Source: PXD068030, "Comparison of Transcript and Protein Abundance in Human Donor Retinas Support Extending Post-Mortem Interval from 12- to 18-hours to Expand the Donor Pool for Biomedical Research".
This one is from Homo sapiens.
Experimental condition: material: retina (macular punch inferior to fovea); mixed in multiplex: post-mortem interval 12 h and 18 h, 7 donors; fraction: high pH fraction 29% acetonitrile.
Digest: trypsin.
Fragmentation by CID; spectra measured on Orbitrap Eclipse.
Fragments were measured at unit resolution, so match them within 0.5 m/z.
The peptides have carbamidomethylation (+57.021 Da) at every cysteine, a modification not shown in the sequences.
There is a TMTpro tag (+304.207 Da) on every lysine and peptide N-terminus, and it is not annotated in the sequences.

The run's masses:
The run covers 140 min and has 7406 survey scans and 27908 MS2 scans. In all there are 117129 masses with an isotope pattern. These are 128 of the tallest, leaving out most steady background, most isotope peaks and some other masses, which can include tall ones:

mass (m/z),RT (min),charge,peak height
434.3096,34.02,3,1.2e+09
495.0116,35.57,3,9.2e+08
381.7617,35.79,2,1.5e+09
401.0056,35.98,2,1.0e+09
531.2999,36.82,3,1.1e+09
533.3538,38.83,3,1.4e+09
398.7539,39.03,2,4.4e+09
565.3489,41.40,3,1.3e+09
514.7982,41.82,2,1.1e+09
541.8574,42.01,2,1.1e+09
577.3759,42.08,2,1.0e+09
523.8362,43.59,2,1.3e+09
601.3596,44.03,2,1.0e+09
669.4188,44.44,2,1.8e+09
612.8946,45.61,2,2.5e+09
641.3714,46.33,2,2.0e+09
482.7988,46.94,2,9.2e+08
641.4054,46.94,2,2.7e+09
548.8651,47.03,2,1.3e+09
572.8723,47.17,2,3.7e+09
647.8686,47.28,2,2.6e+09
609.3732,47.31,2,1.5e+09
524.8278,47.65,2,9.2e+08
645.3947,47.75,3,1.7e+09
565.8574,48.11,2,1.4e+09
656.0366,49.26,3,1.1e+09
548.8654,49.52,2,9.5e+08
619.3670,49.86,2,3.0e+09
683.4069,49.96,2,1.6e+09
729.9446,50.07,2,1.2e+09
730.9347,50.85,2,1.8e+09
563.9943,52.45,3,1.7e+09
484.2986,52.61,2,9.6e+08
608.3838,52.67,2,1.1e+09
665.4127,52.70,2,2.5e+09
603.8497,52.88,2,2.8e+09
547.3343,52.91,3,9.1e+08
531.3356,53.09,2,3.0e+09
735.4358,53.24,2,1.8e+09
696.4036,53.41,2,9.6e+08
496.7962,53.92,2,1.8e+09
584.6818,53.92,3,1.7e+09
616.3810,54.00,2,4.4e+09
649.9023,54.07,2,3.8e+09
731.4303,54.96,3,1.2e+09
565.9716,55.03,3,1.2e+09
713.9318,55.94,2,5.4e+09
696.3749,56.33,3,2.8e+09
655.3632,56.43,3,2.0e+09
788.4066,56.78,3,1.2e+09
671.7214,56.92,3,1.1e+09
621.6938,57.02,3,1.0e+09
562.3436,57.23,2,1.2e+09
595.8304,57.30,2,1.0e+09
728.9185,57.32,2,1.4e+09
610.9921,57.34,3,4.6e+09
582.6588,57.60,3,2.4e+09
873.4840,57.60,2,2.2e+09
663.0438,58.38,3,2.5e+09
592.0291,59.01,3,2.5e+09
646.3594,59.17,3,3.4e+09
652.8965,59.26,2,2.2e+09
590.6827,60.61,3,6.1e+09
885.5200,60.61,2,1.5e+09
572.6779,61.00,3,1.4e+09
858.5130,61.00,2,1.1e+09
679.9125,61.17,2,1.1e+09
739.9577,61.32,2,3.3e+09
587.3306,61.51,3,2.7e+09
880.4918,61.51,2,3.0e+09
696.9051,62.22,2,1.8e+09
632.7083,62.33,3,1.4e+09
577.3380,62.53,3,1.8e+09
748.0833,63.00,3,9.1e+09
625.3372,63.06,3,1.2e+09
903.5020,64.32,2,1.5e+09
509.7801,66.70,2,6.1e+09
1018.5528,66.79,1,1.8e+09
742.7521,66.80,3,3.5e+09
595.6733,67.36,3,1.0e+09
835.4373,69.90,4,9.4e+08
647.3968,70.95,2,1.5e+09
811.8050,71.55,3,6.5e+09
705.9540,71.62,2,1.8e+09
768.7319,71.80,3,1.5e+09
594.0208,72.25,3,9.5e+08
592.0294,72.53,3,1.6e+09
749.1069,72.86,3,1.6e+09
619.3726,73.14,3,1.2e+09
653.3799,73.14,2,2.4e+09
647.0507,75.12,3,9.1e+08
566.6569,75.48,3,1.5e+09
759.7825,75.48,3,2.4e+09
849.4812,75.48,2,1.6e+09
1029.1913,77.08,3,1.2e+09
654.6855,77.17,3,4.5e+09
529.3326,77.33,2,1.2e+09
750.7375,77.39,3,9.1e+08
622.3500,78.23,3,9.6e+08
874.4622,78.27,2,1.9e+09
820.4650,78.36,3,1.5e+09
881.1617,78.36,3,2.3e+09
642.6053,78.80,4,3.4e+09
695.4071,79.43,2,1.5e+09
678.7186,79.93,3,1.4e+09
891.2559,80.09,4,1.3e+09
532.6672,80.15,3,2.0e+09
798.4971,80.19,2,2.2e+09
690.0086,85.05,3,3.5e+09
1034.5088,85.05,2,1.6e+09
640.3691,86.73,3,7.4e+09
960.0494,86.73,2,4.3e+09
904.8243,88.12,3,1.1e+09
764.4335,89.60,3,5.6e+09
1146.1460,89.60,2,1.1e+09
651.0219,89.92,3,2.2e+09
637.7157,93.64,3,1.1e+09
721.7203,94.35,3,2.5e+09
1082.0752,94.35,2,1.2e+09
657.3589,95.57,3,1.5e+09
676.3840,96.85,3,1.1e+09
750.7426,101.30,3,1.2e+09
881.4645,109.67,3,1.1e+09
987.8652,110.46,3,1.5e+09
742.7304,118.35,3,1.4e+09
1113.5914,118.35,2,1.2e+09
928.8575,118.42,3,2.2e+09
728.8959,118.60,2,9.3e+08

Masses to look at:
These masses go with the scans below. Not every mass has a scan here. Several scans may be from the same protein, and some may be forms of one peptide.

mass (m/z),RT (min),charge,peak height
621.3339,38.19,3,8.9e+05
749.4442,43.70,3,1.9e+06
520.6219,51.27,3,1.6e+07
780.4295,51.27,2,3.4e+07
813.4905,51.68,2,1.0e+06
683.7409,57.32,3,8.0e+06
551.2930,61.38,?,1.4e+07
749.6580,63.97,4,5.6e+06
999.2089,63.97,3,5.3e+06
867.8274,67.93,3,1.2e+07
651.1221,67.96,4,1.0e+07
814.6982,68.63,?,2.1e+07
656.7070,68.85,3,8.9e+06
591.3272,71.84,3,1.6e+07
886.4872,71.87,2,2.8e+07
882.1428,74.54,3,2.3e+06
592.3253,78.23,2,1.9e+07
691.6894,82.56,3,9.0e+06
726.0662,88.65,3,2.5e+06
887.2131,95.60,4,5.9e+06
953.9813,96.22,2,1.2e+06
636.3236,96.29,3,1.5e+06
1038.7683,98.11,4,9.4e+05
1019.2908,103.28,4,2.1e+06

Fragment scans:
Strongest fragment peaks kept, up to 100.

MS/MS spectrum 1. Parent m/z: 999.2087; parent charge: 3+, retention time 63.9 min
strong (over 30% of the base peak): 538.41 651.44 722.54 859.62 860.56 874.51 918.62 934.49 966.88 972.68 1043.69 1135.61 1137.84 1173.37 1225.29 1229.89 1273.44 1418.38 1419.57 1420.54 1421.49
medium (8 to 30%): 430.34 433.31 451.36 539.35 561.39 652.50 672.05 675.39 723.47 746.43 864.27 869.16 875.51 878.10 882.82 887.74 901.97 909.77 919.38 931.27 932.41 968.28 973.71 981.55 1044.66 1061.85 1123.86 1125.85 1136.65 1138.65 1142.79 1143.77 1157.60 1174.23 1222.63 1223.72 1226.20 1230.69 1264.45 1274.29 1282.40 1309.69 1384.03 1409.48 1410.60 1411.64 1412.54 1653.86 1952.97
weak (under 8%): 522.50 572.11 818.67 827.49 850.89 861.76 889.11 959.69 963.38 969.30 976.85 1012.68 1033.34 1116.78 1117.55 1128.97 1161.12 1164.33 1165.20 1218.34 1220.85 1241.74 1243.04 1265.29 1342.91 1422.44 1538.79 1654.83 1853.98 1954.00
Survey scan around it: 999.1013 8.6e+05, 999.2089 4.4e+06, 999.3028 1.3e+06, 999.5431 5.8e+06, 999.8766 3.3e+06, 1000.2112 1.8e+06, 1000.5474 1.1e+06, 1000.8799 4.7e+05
Explained peaks: 430.34 y5^2+, 433.31 b1, 451.36 y1, 522.50 y7^2+, 538.41 y2, 539.35 y2 isotope, 561.39 b2, 572.11 y8^2+, 651.44 y3, 652.50 y3 isotope, 672.05 y10^2+, 675.39 b3, 722.54 y4, 723.47 y4 isotope, 746.43 b4, 818.67 b13-H2O^2+, 827.49 b13^2+, 859.62 y5, 860.56 y5 isotope, 869.16 b14-H2O^2+, 874.51 b5, 875.51 b5 isotope, 878.10 b14^2+, 887.74 y14^2+, 918.62 b15-H2O^2+, 931.27 y15^2+, 968.28 b16-H2O^2+, 972.68 y6, 973.71 y6 isotope, 1012.68 b17^2+, 1033.34 y17^2+, 1043.69 y7, 1044.66 y7 isotope, 1061.85 y18^2+, 1116.78 y19-H2O^2+, 1117.55 b8-H2O, 1125.85 y19^2+, 1135.61 b8, 1136.65 b8 isotope, 1137.84 b19^2+, 1142.79 y8, 1143.77 y8 isotope, 1161.12 y20^2+, 1164.33 b20-H2O^2+, 1173.37 b20^2+, 1218.34 y21^2+, 1220.85 b21-H2O^2+, 1222.63 b9, 1223.72 b9 isotope, 1229.89 b21^2+, 1241.74 y9, 1273.44 b22^2+, 1282.40 y22^2+, 1309.69 b10, 1342.91 y10, 1410.60 b11, 1411.64 b11 isotope, 1538.79 b12, 1653.86 b13, 1654.83 b13 isotope, 1853.98 b15, 1952.97 b16, 1954.00 b16 isotope
Likeliest peptide: QQNAQGGFSSTQDTVVALHALSK
ID confidence: 0.99
Source protein: Alpha-2-macroglobulin (A2M, P01023)

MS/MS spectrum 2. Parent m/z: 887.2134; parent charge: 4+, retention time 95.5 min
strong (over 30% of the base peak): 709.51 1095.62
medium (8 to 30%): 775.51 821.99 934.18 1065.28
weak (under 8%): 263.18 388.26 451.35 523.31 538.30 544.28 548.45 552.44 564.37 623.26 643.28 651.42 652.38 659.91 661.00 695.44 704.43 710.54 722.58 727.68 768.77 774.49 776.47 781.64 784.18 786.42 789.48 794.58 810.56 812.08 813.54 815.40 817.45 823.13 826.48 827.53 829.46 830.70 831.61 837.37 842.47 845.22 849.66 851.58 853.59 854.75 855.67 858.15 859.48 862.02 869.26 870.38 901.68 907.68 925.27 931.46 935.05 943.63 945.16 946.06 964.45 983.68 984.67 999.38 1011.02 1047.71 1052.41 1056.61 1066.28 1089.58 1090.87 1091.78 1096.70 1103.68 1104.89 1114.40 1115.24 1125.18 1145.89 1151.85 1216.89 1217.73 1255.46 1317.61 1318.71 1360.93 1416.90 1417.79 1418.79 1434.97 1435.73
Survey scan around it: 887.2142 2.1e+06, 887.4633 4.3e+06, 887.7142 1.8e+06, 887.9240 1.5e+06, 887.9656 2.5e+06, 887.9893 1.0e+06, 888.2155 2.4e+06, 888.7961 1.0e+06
Explained peaks: 263.18 y2, 695.44 y3, 709.51 b11^2+, 775.51 b5, 776.47 b5 isotope, 1065.28 y16^2+, 1095.62 y7-H2O, 1417.79 b11, 1418.79 b11 isotope
Likeliest peptide: GQLTAPACSQVPLQDYQSALEASMKPF
ID confidence: 0.90
Source protein: Enoyl-[acyl-carrier-protein] reductase, mitochondrial (MECR, Q9BV79)

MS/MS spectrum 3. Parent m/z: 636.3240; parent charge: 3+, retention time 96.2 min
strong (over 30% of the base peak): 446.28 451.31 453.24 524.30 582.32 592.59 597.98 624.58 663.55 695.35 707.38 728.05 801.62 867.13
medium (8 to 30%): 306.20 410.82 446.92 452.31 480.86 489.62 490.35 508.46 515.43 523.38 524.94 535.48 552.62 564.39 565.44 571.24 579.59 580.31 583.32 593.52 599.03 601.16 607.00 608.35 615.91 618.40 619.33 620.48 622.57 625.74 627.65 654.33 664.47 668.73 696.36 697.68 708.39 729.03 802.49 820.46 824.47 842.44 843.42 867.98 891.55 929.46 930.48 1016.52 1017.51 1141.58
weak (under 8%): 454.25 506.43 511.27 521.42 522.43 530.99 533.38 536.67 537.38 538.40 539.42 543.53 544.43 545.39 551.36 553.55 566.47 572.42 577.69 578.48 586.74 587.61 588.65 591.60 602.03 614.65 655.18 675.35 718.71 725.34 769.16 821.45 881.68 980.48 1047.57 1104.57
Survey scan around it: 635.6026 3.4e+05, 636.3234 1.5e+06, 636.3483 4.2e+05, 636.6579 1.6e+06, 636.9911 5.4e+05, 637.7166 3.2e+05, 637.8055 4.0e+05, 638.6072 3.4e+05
Explained peaks: 306.20 y2, 446.28 b6^2+, 453.24 y3, 454.25 y3 isotope, 480.86 b7-H2O^2+, 521.42 b2, 524.30 b8-H2O^2+, 533.38 b8^2+, 544.43 y9^2+, 582.32 y4, 583.32 y4 isotope, 597.98 b9-H2O^2+, 601.16 y10^2+, 607.00 b9^2+, 654.33 b10-H2O^2+, 663.55 b10^2+, 695.35 y5, 696.36 y5 isotope, 707.38 b4, 708.39 b4 isotope, 728.05 b11^2+, 801.62 b12^2+, 820.46 b5, 821.45 b5 isotope, 824.47 y6-H2O, 842.44 y6, 843.42 y6 isotope, 867.13 b13^2+, 891.55 b6, 929.46 y7, 930.48 y7 isotope, 1016.52 y8, 1017.51 y8 isotope, 1047.57 b8-H2O
Likeliest peptide: DTGELASSFLEFMR
ID confidence: 0.99
Source protein: Protein virilizer homolog (VIRMA, Q69YN4)

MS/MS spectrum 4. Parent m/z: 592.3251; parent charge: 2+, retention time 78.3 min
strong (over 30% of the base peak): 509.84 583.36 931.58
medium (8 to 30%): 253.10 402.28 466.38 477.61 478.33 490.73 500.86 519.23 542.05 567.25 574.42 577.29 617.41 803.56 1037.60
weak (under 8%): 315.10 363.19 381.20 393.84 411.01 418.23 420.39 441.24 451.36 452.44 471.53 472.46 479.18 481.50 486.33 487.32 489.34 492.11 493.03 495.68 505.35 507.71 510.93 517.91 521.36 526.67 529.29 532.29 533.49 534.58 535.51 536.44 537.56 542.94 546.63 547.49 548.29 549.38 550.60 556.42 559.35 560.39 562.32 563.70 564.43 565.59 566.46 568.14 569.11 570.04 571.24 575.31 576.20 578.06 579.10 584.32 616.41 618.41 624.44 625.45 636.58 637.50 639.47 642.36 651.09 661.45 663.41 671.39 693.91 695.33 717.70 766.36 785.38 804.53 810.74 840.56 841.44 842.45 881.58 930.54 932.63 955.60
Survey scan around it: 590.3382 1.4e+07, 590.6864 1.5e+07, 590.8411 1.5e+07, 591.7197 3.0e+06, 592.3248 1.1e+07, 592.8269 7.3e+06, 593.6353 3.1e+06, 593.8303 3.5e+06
Explained peaks: 253.10 y2, 363.19 y3-H2O, 381.20 y3, 418.23 b1, 489.34 b2, 567.25 y4, 568.14 y4 isotope, 583.36 precursor-H2O^2+, 617.41 b3, 618.41 b3 isotope, 695.33 y5, 766.36 y6, 803.56 b4, 804.53 b4 isotope, 931.58 b5, 932.63 b5 isotope
Likeliest peptide: IAQWQSF
ID confidence: 0.98
Source protein: Alpha-2-macroglobulin (A2M, P01023)

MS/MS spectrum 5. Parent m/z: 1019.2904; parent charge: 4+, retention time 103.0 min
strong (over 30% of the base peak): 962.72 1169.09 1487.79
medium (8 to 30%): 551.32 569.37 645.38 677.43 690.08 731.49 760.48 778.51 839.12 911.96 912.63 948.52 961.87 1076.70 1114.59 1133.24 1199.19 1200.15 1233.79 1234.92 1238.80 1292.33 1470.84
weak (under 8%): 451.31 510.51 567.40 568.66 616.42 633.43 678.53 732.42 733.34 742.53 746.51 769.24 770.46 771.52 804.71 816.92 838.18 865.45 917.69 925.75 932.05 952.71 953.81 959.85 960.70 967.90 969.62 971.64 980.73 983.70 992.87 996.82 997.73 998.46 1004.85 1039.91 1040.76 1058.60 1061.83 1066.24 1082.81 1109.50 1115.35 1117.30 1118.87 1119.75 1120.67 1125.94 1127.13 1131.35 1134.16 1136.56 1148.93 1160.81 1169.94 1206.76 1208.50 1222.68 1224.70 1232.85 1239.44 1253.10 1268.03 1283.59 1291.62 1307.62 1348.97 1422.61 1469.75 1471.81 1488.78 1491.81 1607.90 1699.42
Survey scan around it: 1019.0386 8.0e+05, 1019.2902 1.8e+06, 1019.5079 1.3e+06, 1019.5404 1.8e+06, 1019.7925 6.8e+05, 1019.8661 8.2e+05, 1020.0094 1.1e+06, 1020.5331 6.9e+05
Explained peaks: 451.31 y1, 677.43 b3-H2O, 690.08 b10^2+, 760.48 y4-NH3, 839.12 b13^2+, 865.45 b5, 911.96 y15^2+, 948.52 b6-H2O, 961.87 y16^2+, 1061.83 y18^2+, 1076.70 b17^2+, 1082.81 y7, 1136.56 b8, 1199.19 y20^2+, 1291.62 y22^2+, 1491.81 b11
Likeliest peptide: CVMGITAVEILNACDEAVPAAVDSLSHPAVNLK at M+1
ID confidence: 0.98
Source protein: WD repeat-containing protein 7 (WDR7, Q9Y4E6)

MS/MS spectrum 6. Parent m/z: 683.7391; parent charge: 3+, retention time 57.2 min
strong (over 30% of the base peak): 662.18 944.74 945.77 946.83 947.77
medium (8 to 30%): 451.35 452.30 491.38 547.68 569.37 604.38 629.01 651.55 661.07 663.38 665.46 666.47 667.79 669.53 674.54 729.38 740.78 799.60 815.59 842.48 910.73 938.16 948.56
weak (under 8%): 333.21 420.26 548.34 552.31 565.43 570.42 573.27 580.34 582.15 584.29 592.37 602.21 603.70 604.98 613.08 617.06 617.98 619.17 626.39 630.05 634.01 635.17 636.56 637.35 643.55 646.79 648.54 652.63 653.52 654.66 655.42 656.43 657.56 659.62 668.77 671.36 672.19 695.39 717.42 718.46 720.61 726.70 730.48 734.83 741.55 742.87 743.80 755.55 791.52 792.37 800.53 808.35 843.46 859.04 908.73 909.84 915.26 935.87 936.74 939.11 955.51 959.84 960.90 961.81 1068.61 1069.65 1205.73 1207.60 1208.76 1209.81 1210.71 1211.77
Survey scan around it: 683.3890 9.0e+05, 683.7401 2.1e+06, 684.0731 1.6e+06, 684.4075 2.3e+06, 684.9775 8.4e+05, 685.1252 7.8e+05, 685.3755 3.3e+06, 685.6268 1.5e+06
Explained peaks: 420.26 b1, 491.38 b3^2+, 569.37 y5, 570.42 y5 isotope, 604.38 b5^2+, 661.07 b6^2+, 729.38 y6, 730.48 y6 isotope, 740.78 b7^2+, 815.59 y11^2+, 842.48 y7, 843.46 y7 isotope, 938.16 b11^2+, 955.51 y8, 1068.61 y9, 1069.65 y9 isotope
Likeliest peptide: DKELLICPPVTR
ID confidence: 0.99
Source protein: WD repeat-containing protein 7 (WDR7, Q9Y4E6)

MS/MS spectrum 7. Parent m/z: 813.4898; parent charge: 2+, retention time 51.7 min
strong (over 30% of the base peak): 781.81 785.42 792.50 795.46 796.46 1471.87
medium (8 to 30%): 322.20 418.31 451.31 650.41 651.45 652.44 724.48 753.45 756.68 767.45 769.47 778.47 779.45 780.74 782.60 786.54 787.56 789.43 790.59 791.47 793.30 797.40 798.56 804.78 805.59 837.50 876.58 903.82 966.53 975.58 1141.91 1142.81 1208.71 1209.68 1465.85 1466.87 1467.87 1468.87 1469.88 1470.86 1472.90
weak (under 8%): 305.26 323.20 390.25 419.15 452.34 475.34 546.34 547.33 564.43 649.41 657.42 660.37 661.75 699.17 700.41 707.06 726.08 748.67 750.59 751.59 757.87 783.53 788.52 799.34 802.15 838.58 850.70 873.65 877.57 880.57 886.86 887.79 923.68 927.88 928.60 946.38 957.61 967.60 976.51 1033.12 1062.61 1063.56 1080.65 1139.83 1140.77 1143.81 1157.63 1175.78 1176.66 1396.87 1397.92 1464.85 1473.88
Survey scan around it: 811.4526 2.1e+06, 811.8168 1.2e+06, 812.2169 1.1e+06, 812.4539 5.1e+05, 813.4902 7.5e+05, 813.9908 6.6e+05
Explained peaks: 390.25 a1, 418.31 b1, 419.15 b1 isotope, 451.31 y1, 452.34 y1 isotope, 475.34 b2, 546.34 b3, 564.43 y2, 651.45 y3, 652.44 y3 isotope, 660.37 b4, 750.59 y4, 789.43 b5, 790.59 b5 isotope, 804.78 precursor-H2O^2+, 837.50 y5, 876.58 b6, 877.57 b6 isotope, 957.61 b7-H2O, 966.53 y6, 967.60 y6 isotope, 975.58 b7, 976.51 b7 isotope, 1080.65 y7, 1157.63 b9-H2O, 1175.78 b9, 1176.66 b9 isotope, 1208.71 y9, 1209.68 y9 isotope
Likeliest peptide: IGANESVSLK
ID confidence: 0.99
Source protein: Mannose-6-phosphate isomerase (MPI, P34949)

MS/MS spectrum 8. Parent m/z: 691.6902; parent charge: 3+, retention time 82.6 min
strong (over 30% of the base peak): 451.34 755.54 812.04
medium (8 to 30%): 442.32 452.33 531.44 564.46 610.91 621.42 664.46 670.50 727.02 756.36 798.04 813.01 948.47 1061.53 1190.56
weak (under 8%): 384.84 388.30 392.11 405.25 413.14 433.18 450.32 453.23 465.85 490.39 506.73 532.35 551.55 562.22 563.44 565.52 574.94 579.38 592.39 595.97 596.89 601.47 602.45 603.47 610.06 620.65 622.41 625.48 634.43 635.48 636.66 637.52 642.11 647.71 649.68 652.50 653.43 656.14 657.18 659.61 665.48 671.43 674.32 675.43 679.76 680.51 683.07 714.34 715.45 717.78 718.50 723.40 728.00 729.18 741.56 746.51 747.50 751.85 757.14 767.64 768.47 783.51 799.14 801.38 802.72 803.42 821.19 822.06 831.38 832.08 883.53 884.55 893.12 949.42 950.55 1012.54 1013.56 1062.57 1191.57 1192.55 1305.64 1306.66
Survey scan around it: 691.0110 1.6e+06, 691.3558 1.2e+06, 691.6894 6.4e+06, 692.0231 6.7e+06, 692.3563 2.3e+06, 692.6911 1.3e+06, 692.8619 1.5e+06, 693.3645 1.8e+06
Explained peaks: 442.32 y5^2+, 451.34 y1, 452.33 y1 isotope, 506.73 y6^2+, 531.44 b6^2+, 563.44 y7^2+, 564.46 y2, 565.52 y2 isotope, 621.42 y3, 622.41 y3 isotope, 714.34 b3, 715.45 b3 isotope, 727.02 b9^2+, 755.54 b10^2+, 768.47 y4, 801.38 b4, 812.04 b11^2+, 883.53 y5, 884.55 y5 isotope, 948.47 b5, 949.42 b5 isotope, 1012.54 y6, 1013.56 y6 isotope, 1061.53 b6, 1062.57 b6 isotope, 1190.56 b7, 1191.57 b7 isotope, 1305.64 b8, 1306.66 b8 isotope
Likeliest peptide: DMYSFLEDM[+15.9949]GLK
ID confidence: 0.99
Source protein: Alpha-2-macroglobulin (A2M, P01023)

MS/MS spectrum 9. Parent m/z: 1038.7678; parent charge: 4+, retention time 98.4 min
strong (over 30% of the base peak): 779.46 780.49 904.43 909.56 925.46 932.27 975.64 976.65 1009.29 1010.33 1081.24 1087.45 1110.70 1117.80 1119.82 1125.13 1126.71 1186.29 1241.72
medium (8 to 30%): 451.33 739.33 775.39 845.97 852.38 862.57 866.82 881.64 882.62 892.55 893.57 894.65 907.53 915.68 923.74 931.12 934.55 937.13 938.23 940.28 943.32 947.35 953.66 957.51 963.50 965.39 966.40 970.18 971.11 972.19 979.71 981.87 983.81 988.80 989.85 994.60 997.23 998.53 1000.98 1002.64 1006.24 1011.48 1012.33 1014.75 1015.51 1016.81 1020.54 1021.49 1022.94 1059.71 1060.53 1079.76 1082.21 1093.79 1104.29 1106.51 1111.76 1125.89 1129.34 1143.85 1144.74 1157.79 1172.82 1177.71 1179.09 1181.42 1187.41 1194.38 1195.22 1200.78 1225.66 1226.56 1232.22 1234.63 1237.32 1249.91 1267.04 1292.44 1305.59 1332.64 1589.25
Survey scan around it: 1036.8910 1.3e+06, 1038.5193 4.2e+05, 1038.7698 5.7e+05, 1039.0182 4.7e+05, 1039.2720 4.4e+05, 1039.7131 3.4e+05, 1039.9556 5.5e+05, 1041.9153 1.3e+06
Explained peaks: 775.39 b4, 779.46 y7, 780.49 y7 isotope, 862.57 b5, 892.55 y8, 904.43 b13^2+, 909.56 b21^3+, 975.64 b6, 1087.45 b26^3+, 1110.70 y10, 1111.76 y10 isotope, 1125.13 b27^3+, 1194.38 b18^2+, 1225.66 y11, 1226.56 y11 isotope, 1241.72 y22^2+, 1292.44 y23^2+
Likeliest peptide: ELLDSLPM[+15.9949]DAYTHGCILHPELTVDSMIPAYATTR at M+1
ID confidence: 0.75
Other candidates: ELLDSLPMDAYTHGCILHPELTVDSM[+15.9949]IPAYATTR at M+1 (0.25)
Too few site-determining ions to place the modification firmly.
Source protein: Ganglioside-induced differentiation-associated protein 1 (GDAP1, Q8TB36)

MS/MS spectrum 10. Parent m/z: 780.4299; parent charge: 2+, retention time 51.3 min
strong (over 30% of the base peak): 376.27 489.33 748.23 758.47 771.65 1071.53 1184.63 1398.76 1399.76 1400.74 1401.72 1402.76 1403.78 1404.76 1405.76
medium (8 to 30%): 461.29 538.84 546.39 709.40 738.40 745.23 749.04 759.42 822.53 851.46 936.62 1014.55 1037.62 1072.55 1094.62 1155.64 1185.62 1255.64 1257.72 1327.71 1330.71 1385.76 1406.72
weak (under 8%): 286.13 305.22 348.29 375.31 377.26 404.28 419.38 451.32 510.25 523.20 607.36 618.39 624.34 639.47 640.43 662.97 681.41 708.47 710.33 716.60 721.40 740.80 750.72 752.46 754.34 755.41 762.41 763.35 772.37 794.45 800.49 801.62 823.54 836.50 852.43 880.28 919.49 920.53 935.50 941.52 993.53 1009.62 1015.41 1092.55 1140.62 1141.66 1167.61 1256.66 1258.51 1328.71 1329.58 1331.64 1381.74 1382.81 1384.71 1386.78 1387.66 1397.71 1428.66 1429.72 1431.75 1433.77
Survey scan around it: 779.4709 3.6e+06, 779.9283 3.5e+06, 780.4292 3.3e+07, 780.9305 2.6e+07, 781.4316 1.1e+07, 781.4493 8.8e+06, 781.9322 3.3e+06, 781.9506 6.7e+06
Explained peaks: 286.13 y2-NH3, 348.29 a1, 376.27 b1, 377.26 b1 isotope, 461.29 a2, 489.33 b2, 523.20 y4, 546.39 b3, 607.36 y5-NH3, 624.34 y5, 681.41 a4, 709.40 b4, 710.33 b4 isotope, 721.40 y6-NH3, 738.40 y6, 771.65 precursor-H2O^2+, 822.53 b5, 823.54 b5 isotope, 851.46 y7, 852.43 y7 isotope, 919.49 b6-NH3, 936.62 b6, 1009.62 a7, 1014.55 y8, 1015.41 y8 isotope, 1037.62 b7, 1071.53 y9, 1072.55 y9 isotope, 1094.62 b8, 1167.61 y10-NH3, 1184.63 y10, 1185.62 y10 isotope, 1257.72 b9, 1385.76 b10, 1386.78 b10 isotope
Likeliest peptide: AIGYLNTGYQR
ID confidence: 0.99
Source protein: Alpha-2-macroglobulin (A2M, P01023)

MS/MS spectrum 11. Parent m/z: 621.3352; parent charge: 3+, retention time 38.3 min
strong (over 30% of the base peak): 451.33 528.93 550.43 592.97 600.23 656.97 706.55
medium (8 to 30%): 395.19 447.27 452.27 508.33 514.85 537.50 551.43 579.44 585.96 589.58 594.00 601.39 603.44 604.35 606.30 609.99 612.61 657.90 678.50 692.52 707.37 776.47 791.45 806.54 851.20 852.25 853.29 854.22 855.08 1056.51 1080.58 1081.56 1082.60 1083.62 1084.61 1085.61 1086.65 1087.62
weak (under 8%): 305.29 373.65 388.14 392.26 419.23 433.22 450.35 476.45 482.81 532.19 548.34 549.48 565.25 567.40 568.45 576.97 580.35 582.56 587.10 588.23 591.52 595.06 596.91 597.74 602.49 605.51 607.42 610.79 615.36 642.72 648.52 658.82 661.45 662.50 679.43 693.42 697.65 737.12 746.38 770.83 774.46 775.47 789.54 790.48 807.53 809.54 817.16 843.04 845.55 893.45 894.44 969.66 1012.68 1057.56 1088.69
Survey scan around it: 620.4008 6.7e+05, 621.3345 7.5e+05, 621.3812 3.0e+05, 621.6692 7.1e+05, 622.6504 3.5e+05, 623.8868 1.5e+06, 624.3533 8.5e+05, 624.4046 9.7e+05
Explained peaks: 392.26 b1, 447.27 b5^2+, 451.33 y1, 452.27 y1 isotope, 528.93 b6^2+, 550.43 y2, 551.43 y2 isotope, 592.97 b7^2+, 656.97 b8^2+, 661.45 y3-NH3, 678.50 y3, 679.43 y3 isotope, 706.55 b9^2+, 746.38 b4, 806.54 y4, 807.53 y4 isotope, 893.45 b5, 894.44 b5 isotope, 969.66 y5, 1056.51 b6, 1057.56 b6 isotope
Likeliest peptide: SHGCFYQQVK
ID confidence: 0.99
Source protein: Alpha-2-macroglobulin (A2M, P01023)

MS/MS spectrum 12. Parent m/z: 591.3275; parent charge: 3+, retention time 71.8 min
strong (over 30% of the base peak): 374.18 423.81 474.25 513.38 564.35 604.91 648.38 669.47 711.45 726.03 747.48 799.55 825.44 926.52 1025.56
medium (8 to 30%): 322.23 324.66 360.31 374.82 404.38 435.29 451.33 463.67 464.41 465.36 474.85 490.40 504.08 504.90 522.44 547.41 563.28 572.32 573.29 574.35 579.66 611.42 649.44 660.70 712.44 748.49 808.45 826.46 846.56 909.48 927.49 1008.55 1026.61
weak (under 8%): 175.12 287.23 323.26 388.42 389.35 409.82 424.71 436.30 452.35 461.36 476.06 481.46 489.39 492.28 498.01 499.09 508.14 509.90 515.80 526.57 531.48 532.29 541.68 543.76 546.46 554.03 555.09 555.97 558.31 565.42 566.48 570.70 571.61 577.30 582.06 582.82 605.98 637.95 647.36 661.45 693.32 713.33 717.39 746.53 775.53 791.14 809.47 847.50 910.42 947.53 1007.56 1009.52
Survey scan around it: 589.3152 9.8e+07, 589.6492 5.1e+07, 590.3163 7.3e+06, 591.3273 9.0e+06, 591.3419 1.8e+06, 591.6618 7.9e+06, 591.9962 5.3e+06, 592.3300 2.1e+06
Explained peaks: 175.12 y1, 322.23 y2, 404.38 y6-H2O^2+, 423.81 b6^2+, 435.29 y3, 436.30 y3 isotope, 463.67 y7^2+, 465.36 b7-H2O^2+, 474.25 b7^2+, 513.38 y8^2+, 522.44 b8-H2O^2+, 547.41 y4-NH3, 563.28 y9^2+ or a3, 564.35 y4, 565.42 y4 isotope, 573.29 b3-H2O, 604.91 b9^2+, 648.38 b4, 649.44 b4 isotope, 669.47 b10^2+, 711.45 y5, 712.44 y5 isotope, 726.03 b11^2+, 747.48 b5, 748.49 b5 isotope, 799.55 b12^2+, 808.45 y6-NH3, 809.47 y6-NH3 isotope, 825.44 y6, 826.46 y6 isotope, 846.56 b6, 847.50 b6 isotope, 909.48 y7-NH3, 910.42 y7-NH3 isotope, 926.52 y7, 927.49 y7 isotope, 947.53 b7, 1008.55 y8-NH3, 1009.52 y8-NH3 isotope, 1025.56 y8, 1026.61 y8 isotope
Likeliest peptide: GTQGVVTNFEIFR
ID confidence: 0.99
Source protein: Eukaryotic translation initiation factor 3 subunit B (EIF3B, P55884)

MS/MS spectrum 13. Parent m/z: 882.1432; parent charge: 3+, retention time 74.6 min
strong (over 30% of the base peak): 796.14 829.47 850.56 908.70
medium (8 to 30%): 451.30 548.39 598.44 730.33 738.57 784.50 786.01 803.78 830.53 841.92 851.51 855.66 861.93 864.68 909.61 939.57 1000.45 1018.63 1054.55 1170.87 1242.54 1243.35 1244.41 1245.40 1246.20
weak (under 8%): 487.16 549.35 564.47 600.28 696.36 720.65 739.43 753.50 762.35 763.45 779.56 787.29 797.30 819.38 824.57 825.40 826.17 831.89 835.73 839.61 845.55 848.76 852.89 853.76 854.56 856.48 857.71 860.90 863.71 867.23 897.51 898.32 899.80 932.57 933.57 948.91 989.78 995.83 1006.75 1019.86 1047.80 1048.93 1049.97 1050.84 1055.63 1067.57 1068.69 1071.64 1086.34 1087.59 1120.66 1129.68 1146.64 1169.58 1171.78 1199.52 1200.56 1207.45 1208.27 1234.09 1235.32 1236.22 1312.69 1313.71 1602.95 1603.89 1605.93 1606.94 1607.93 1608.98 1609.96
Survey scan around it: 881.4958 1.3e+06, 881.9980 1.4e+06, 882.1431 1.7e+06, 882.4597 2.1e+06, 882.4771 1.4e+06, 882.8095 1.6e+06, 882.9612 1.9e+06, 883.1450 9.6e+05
Explained peaks: 738.57 y10^2+, 753.50 b4, 796.14 y11^2+, 829.47 y7, 830.53 y7 isotope, 841.92 b9-H2O^2+, 850.56 b9^2+, 908.70 b10^2+, 939.57 b5, 1006.75 b12^2+, 1054.55 b6, 1055.63 b6 isotope, 1169.58 b7
Likeliest peptide: TSIFWN[+0.9840]DVKDPVSIEER
ID confidence: 0.99
Source protein: Eukaryotic translation initiation factor 3 subunit B (EIF3B, P55884)

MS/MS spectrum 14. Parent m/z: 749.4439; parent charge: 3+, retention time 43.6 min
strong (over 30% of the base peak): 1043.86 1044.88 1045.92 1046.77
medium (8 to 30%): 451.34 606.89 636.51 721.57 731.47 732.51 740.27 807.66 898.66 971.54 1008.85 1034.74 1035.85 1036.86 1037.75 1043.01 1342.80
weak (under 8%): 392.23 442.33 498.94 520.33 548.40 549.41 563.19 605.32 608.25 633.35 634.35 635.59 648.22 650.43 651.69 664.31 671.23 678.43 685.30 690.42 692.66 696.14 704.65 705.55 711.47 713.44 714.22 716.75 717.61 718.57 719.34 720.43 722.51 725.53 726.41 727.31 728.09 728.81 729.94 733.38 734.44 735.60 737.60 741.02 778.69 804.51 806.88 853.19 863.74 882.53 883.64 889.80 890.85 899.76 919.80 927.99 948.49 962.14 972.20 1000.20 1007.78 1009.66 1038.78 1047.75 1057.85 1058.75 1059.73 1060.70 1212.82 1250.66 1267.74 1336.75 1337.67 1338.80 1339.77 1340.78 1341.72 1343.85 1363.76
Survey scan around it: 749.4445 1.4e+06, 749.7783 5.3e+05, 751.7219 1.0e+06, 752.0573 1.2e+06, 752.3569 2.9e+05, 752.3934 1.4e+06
Explained peaks: 392.23 b1, 451.34 y1, 520.33 b2, 606.89 y5^2+, 633.35 b3, 634.35 b3 isotope, 690.42 b4, 804.51 b5, 807.66 y9^2+, 883.64 y2, 898.66 b11^2+, 1034.74 b7, 1035.85 b7 isotope, 1212.82 y5, 1250.66 b9, 1363.76 b10
Likeliest peptide: SQIGNTESELKK
ID confidence: 0.99
Source protein: Ganglioside-induced differentiation-associated protein 1 (GDAP1, Q8TB36)

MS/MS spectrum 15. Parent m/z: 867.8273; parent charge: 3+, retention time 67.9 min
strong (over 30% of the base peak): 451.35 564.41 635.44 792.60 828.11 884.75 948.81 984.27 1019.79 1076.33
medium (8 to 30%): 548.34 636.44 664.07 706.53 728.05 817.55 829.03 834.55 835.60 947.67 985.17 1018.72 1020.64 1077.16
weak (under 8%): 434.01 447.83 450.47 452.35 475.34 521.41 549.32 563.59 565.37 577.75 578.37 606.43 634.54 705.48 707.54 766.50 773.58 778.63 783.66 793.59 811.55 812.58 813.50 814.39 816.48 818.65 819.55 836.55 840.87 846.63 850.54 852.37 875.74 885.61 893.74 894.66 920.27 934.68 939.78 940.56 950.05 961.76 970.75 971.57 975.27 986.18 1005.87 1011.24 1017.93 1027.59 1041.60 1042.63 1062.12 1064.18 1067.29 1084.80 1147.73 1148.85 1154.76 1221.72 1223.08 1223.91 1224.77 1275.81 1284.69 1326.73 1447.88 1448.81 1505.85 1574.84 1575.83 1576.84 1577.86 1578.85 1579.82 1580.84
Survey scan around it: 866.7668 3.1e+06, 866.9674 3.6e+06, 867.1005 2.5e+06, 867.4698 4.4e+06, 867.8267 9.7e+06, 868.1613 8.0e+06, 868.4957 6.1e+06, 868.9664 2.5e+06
Explained peaks: 451.35 y1, 452.35 y1 isotope, 475.34 b2, 564.41 y2, 565.37 y2 isotope, 606.43 b9^2+, 635.44 y3, 636.44 y3 isotope, 664.07 b10^2+, 706.53 y4, 707.54 y4 isotope, 728.05 b11^2+, 766.50 b5, 792.60 b12^2+, 817.55 y5-NH3, 818.65 y5-NH3 isotope, 828.11 b13^2+, 834.55 y5, 835.60 y5 isotope, 884.75 b14^2+, 894.66 b6, 947.67 y6, 948.81 b15^2+, 984.27 b16^2+, 1018.72 y7, 1019.79 b17^2+, 1041.60 b7, 1042.63 b7 isotope, 1064.18 y17^2+, 1076.33 b18^2+, 1147.73 y8, 1148.85 y8 isotope, 1154.76 b8, 1275.81 y9, 1326.73 b10, 1447.88 y11, 1448.81 y11 isotope
Likeliest peptide: AVGPHQFLGDQEAIQAAIK
ID confidence: 0.99
Source protein: Bisphosphoglycerate mutase (BPGM, P07738)

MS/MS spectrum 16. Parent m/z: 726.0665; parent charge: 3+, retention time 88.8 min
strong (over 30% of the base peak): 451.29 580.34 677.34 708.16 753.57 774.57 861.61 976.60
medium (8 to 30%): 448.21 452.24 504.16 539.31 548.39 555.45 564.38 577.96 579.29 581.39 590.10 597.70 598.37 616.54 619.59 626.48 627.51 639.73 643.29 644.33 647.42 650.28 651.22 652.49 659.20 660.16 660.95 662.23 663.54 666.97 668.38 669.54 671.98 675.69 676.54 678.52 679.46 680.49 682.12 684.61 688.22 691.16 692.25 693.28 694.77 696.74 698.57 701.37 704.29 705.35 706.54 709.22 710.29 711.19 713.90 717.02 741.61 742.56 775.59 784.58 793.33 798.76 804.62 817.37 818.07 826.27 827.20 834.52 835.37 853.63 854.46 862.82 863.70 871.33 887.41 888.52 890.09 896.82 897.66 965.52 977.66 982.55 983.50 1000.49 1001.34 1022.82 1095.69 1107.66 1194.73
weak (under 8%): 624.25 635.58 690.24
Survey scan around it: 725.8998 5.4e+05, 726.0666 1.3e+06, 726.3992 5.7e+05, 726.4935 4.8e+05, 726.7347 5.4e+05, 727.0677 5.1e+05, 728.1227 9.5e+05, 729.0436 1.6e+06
Explained peaks: 451.29 y1, 452.24 y1 isotope, 539.31 a2 or b8-H2O^2+, 548.39 b8^2+, 580.34 y2, 581.39 y2 isotope, 680.49 b3, 742.56 b11^2+, 965.52 y5-NH3, 982.55 y5 or b7, 1095.69 b8, 1194.73 y7 or b9
Likeliest peptide: DFLSAGSLVECLEK
ID confidence: 0.99
Source protein: Myb/SANT-like DNA-binding domain-containing protein 2 (MSANTD2, Q6P1R3)

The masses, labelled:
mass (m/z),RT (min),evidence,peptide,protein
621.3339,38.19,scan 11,SHGCFYQQVK,A2M
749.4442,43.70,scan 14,SQIGNTESELKK,GDAP1
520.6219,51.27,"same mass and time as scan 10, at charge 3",AIGYLNTGYQR,A2M
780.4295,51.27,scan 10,AIGYLNTGYQR,A2M
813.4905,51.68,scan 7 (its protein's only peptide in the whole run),IGANESVSLK,MPI (rests on one peptide)
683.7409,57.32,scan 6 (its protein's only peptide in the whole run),DKELLICPPVTR,WDR7 (rests on one peptide)
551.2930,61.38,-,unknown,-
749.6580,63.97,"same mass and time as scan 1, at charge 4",QQNAQGGFSSTQDTVVALHALSK,A2M
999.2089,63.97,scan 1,QQNAQGGFSSTQDTVVALHALSK,A2M
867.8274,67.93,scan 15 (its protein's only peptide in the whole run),AVGPHQFLGDQEAIQAAIK,BPGM (rests on one peptide)
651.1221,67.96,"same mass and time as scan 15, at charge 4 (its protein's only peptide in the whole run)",AVGPHQFLGDQEAIQAAIK,BPGM (rests on one peptide)
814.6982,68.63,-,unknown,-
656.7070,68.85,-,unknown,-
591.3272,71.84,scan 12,GTQGVVTNFEIFR,EIF3B
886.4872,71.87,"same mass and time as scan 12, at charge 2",GTQGVVTNFEIFR,EIF3B
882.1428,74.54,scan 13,TSIFWN[+0.9840]DVKDPVSIEER,EIF3B
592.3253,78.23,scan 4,IAQWQSF,A2M
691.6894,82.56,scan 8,DMYSFLEDM[+15.9949]GLK,A2M
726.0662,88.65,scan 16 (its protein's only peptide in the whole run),DFLSAGSLVECLEK,MSANTD2 (rests on one peptide)
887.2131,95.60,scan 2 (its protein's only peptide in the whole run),GQLTAPACSQVPLQDYQSALEASMKPF,MECR (rests on one peptide)
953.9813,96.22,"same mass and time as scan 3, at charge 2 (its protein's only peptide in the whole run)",DTGELASSFLEFMR,VIRMA (rests on one peptide)
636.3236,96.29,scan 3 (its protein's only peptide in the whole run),DTGELASSFLEFMR,VIRMA (rests on one peptide)
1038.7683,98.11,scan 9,ELLDSLPM[+15.9949]DAYTHGCILHPELTVDSMIPAYATTR at M+1 (site uncertain),GDAP1
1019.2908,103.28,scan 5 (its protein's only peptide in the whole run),CVMGITAVEILNACDEAVPAAVDSLSHPAVNLK at M+1,WDR7 (rests on one peptide)

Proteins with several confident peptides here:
- Scans 1, 4, 8, 10 and 11: 5 peptides of Alpha-2-macroglobulin (A2M, P01023). These scans cover residues 175-181, 296-305, 665-676, 1004-1014 and 1241-1263 of its 1474 residues.
- Scans 5 and 6: 2 peptides of WD repeat-containing protein 7 (WDR7, Q9Y4E6). These scans cover residues 320-331 and 597-629 of its 1490 residues.
- Scans 9 and 14: 2 peptides of Ganglioside-induced differentiation-associated protein 1 (GDAP1, Q8TB36). These scans cover residues 126-159 and 162-173 of its 358 residues.
- Scans 12 and 13: 2 peptides of Eukaryotic translation initiation factor 3 subunit B (EIF3B, P55884). These scans cover residues 316-332 and 536-548 of its 814 residues.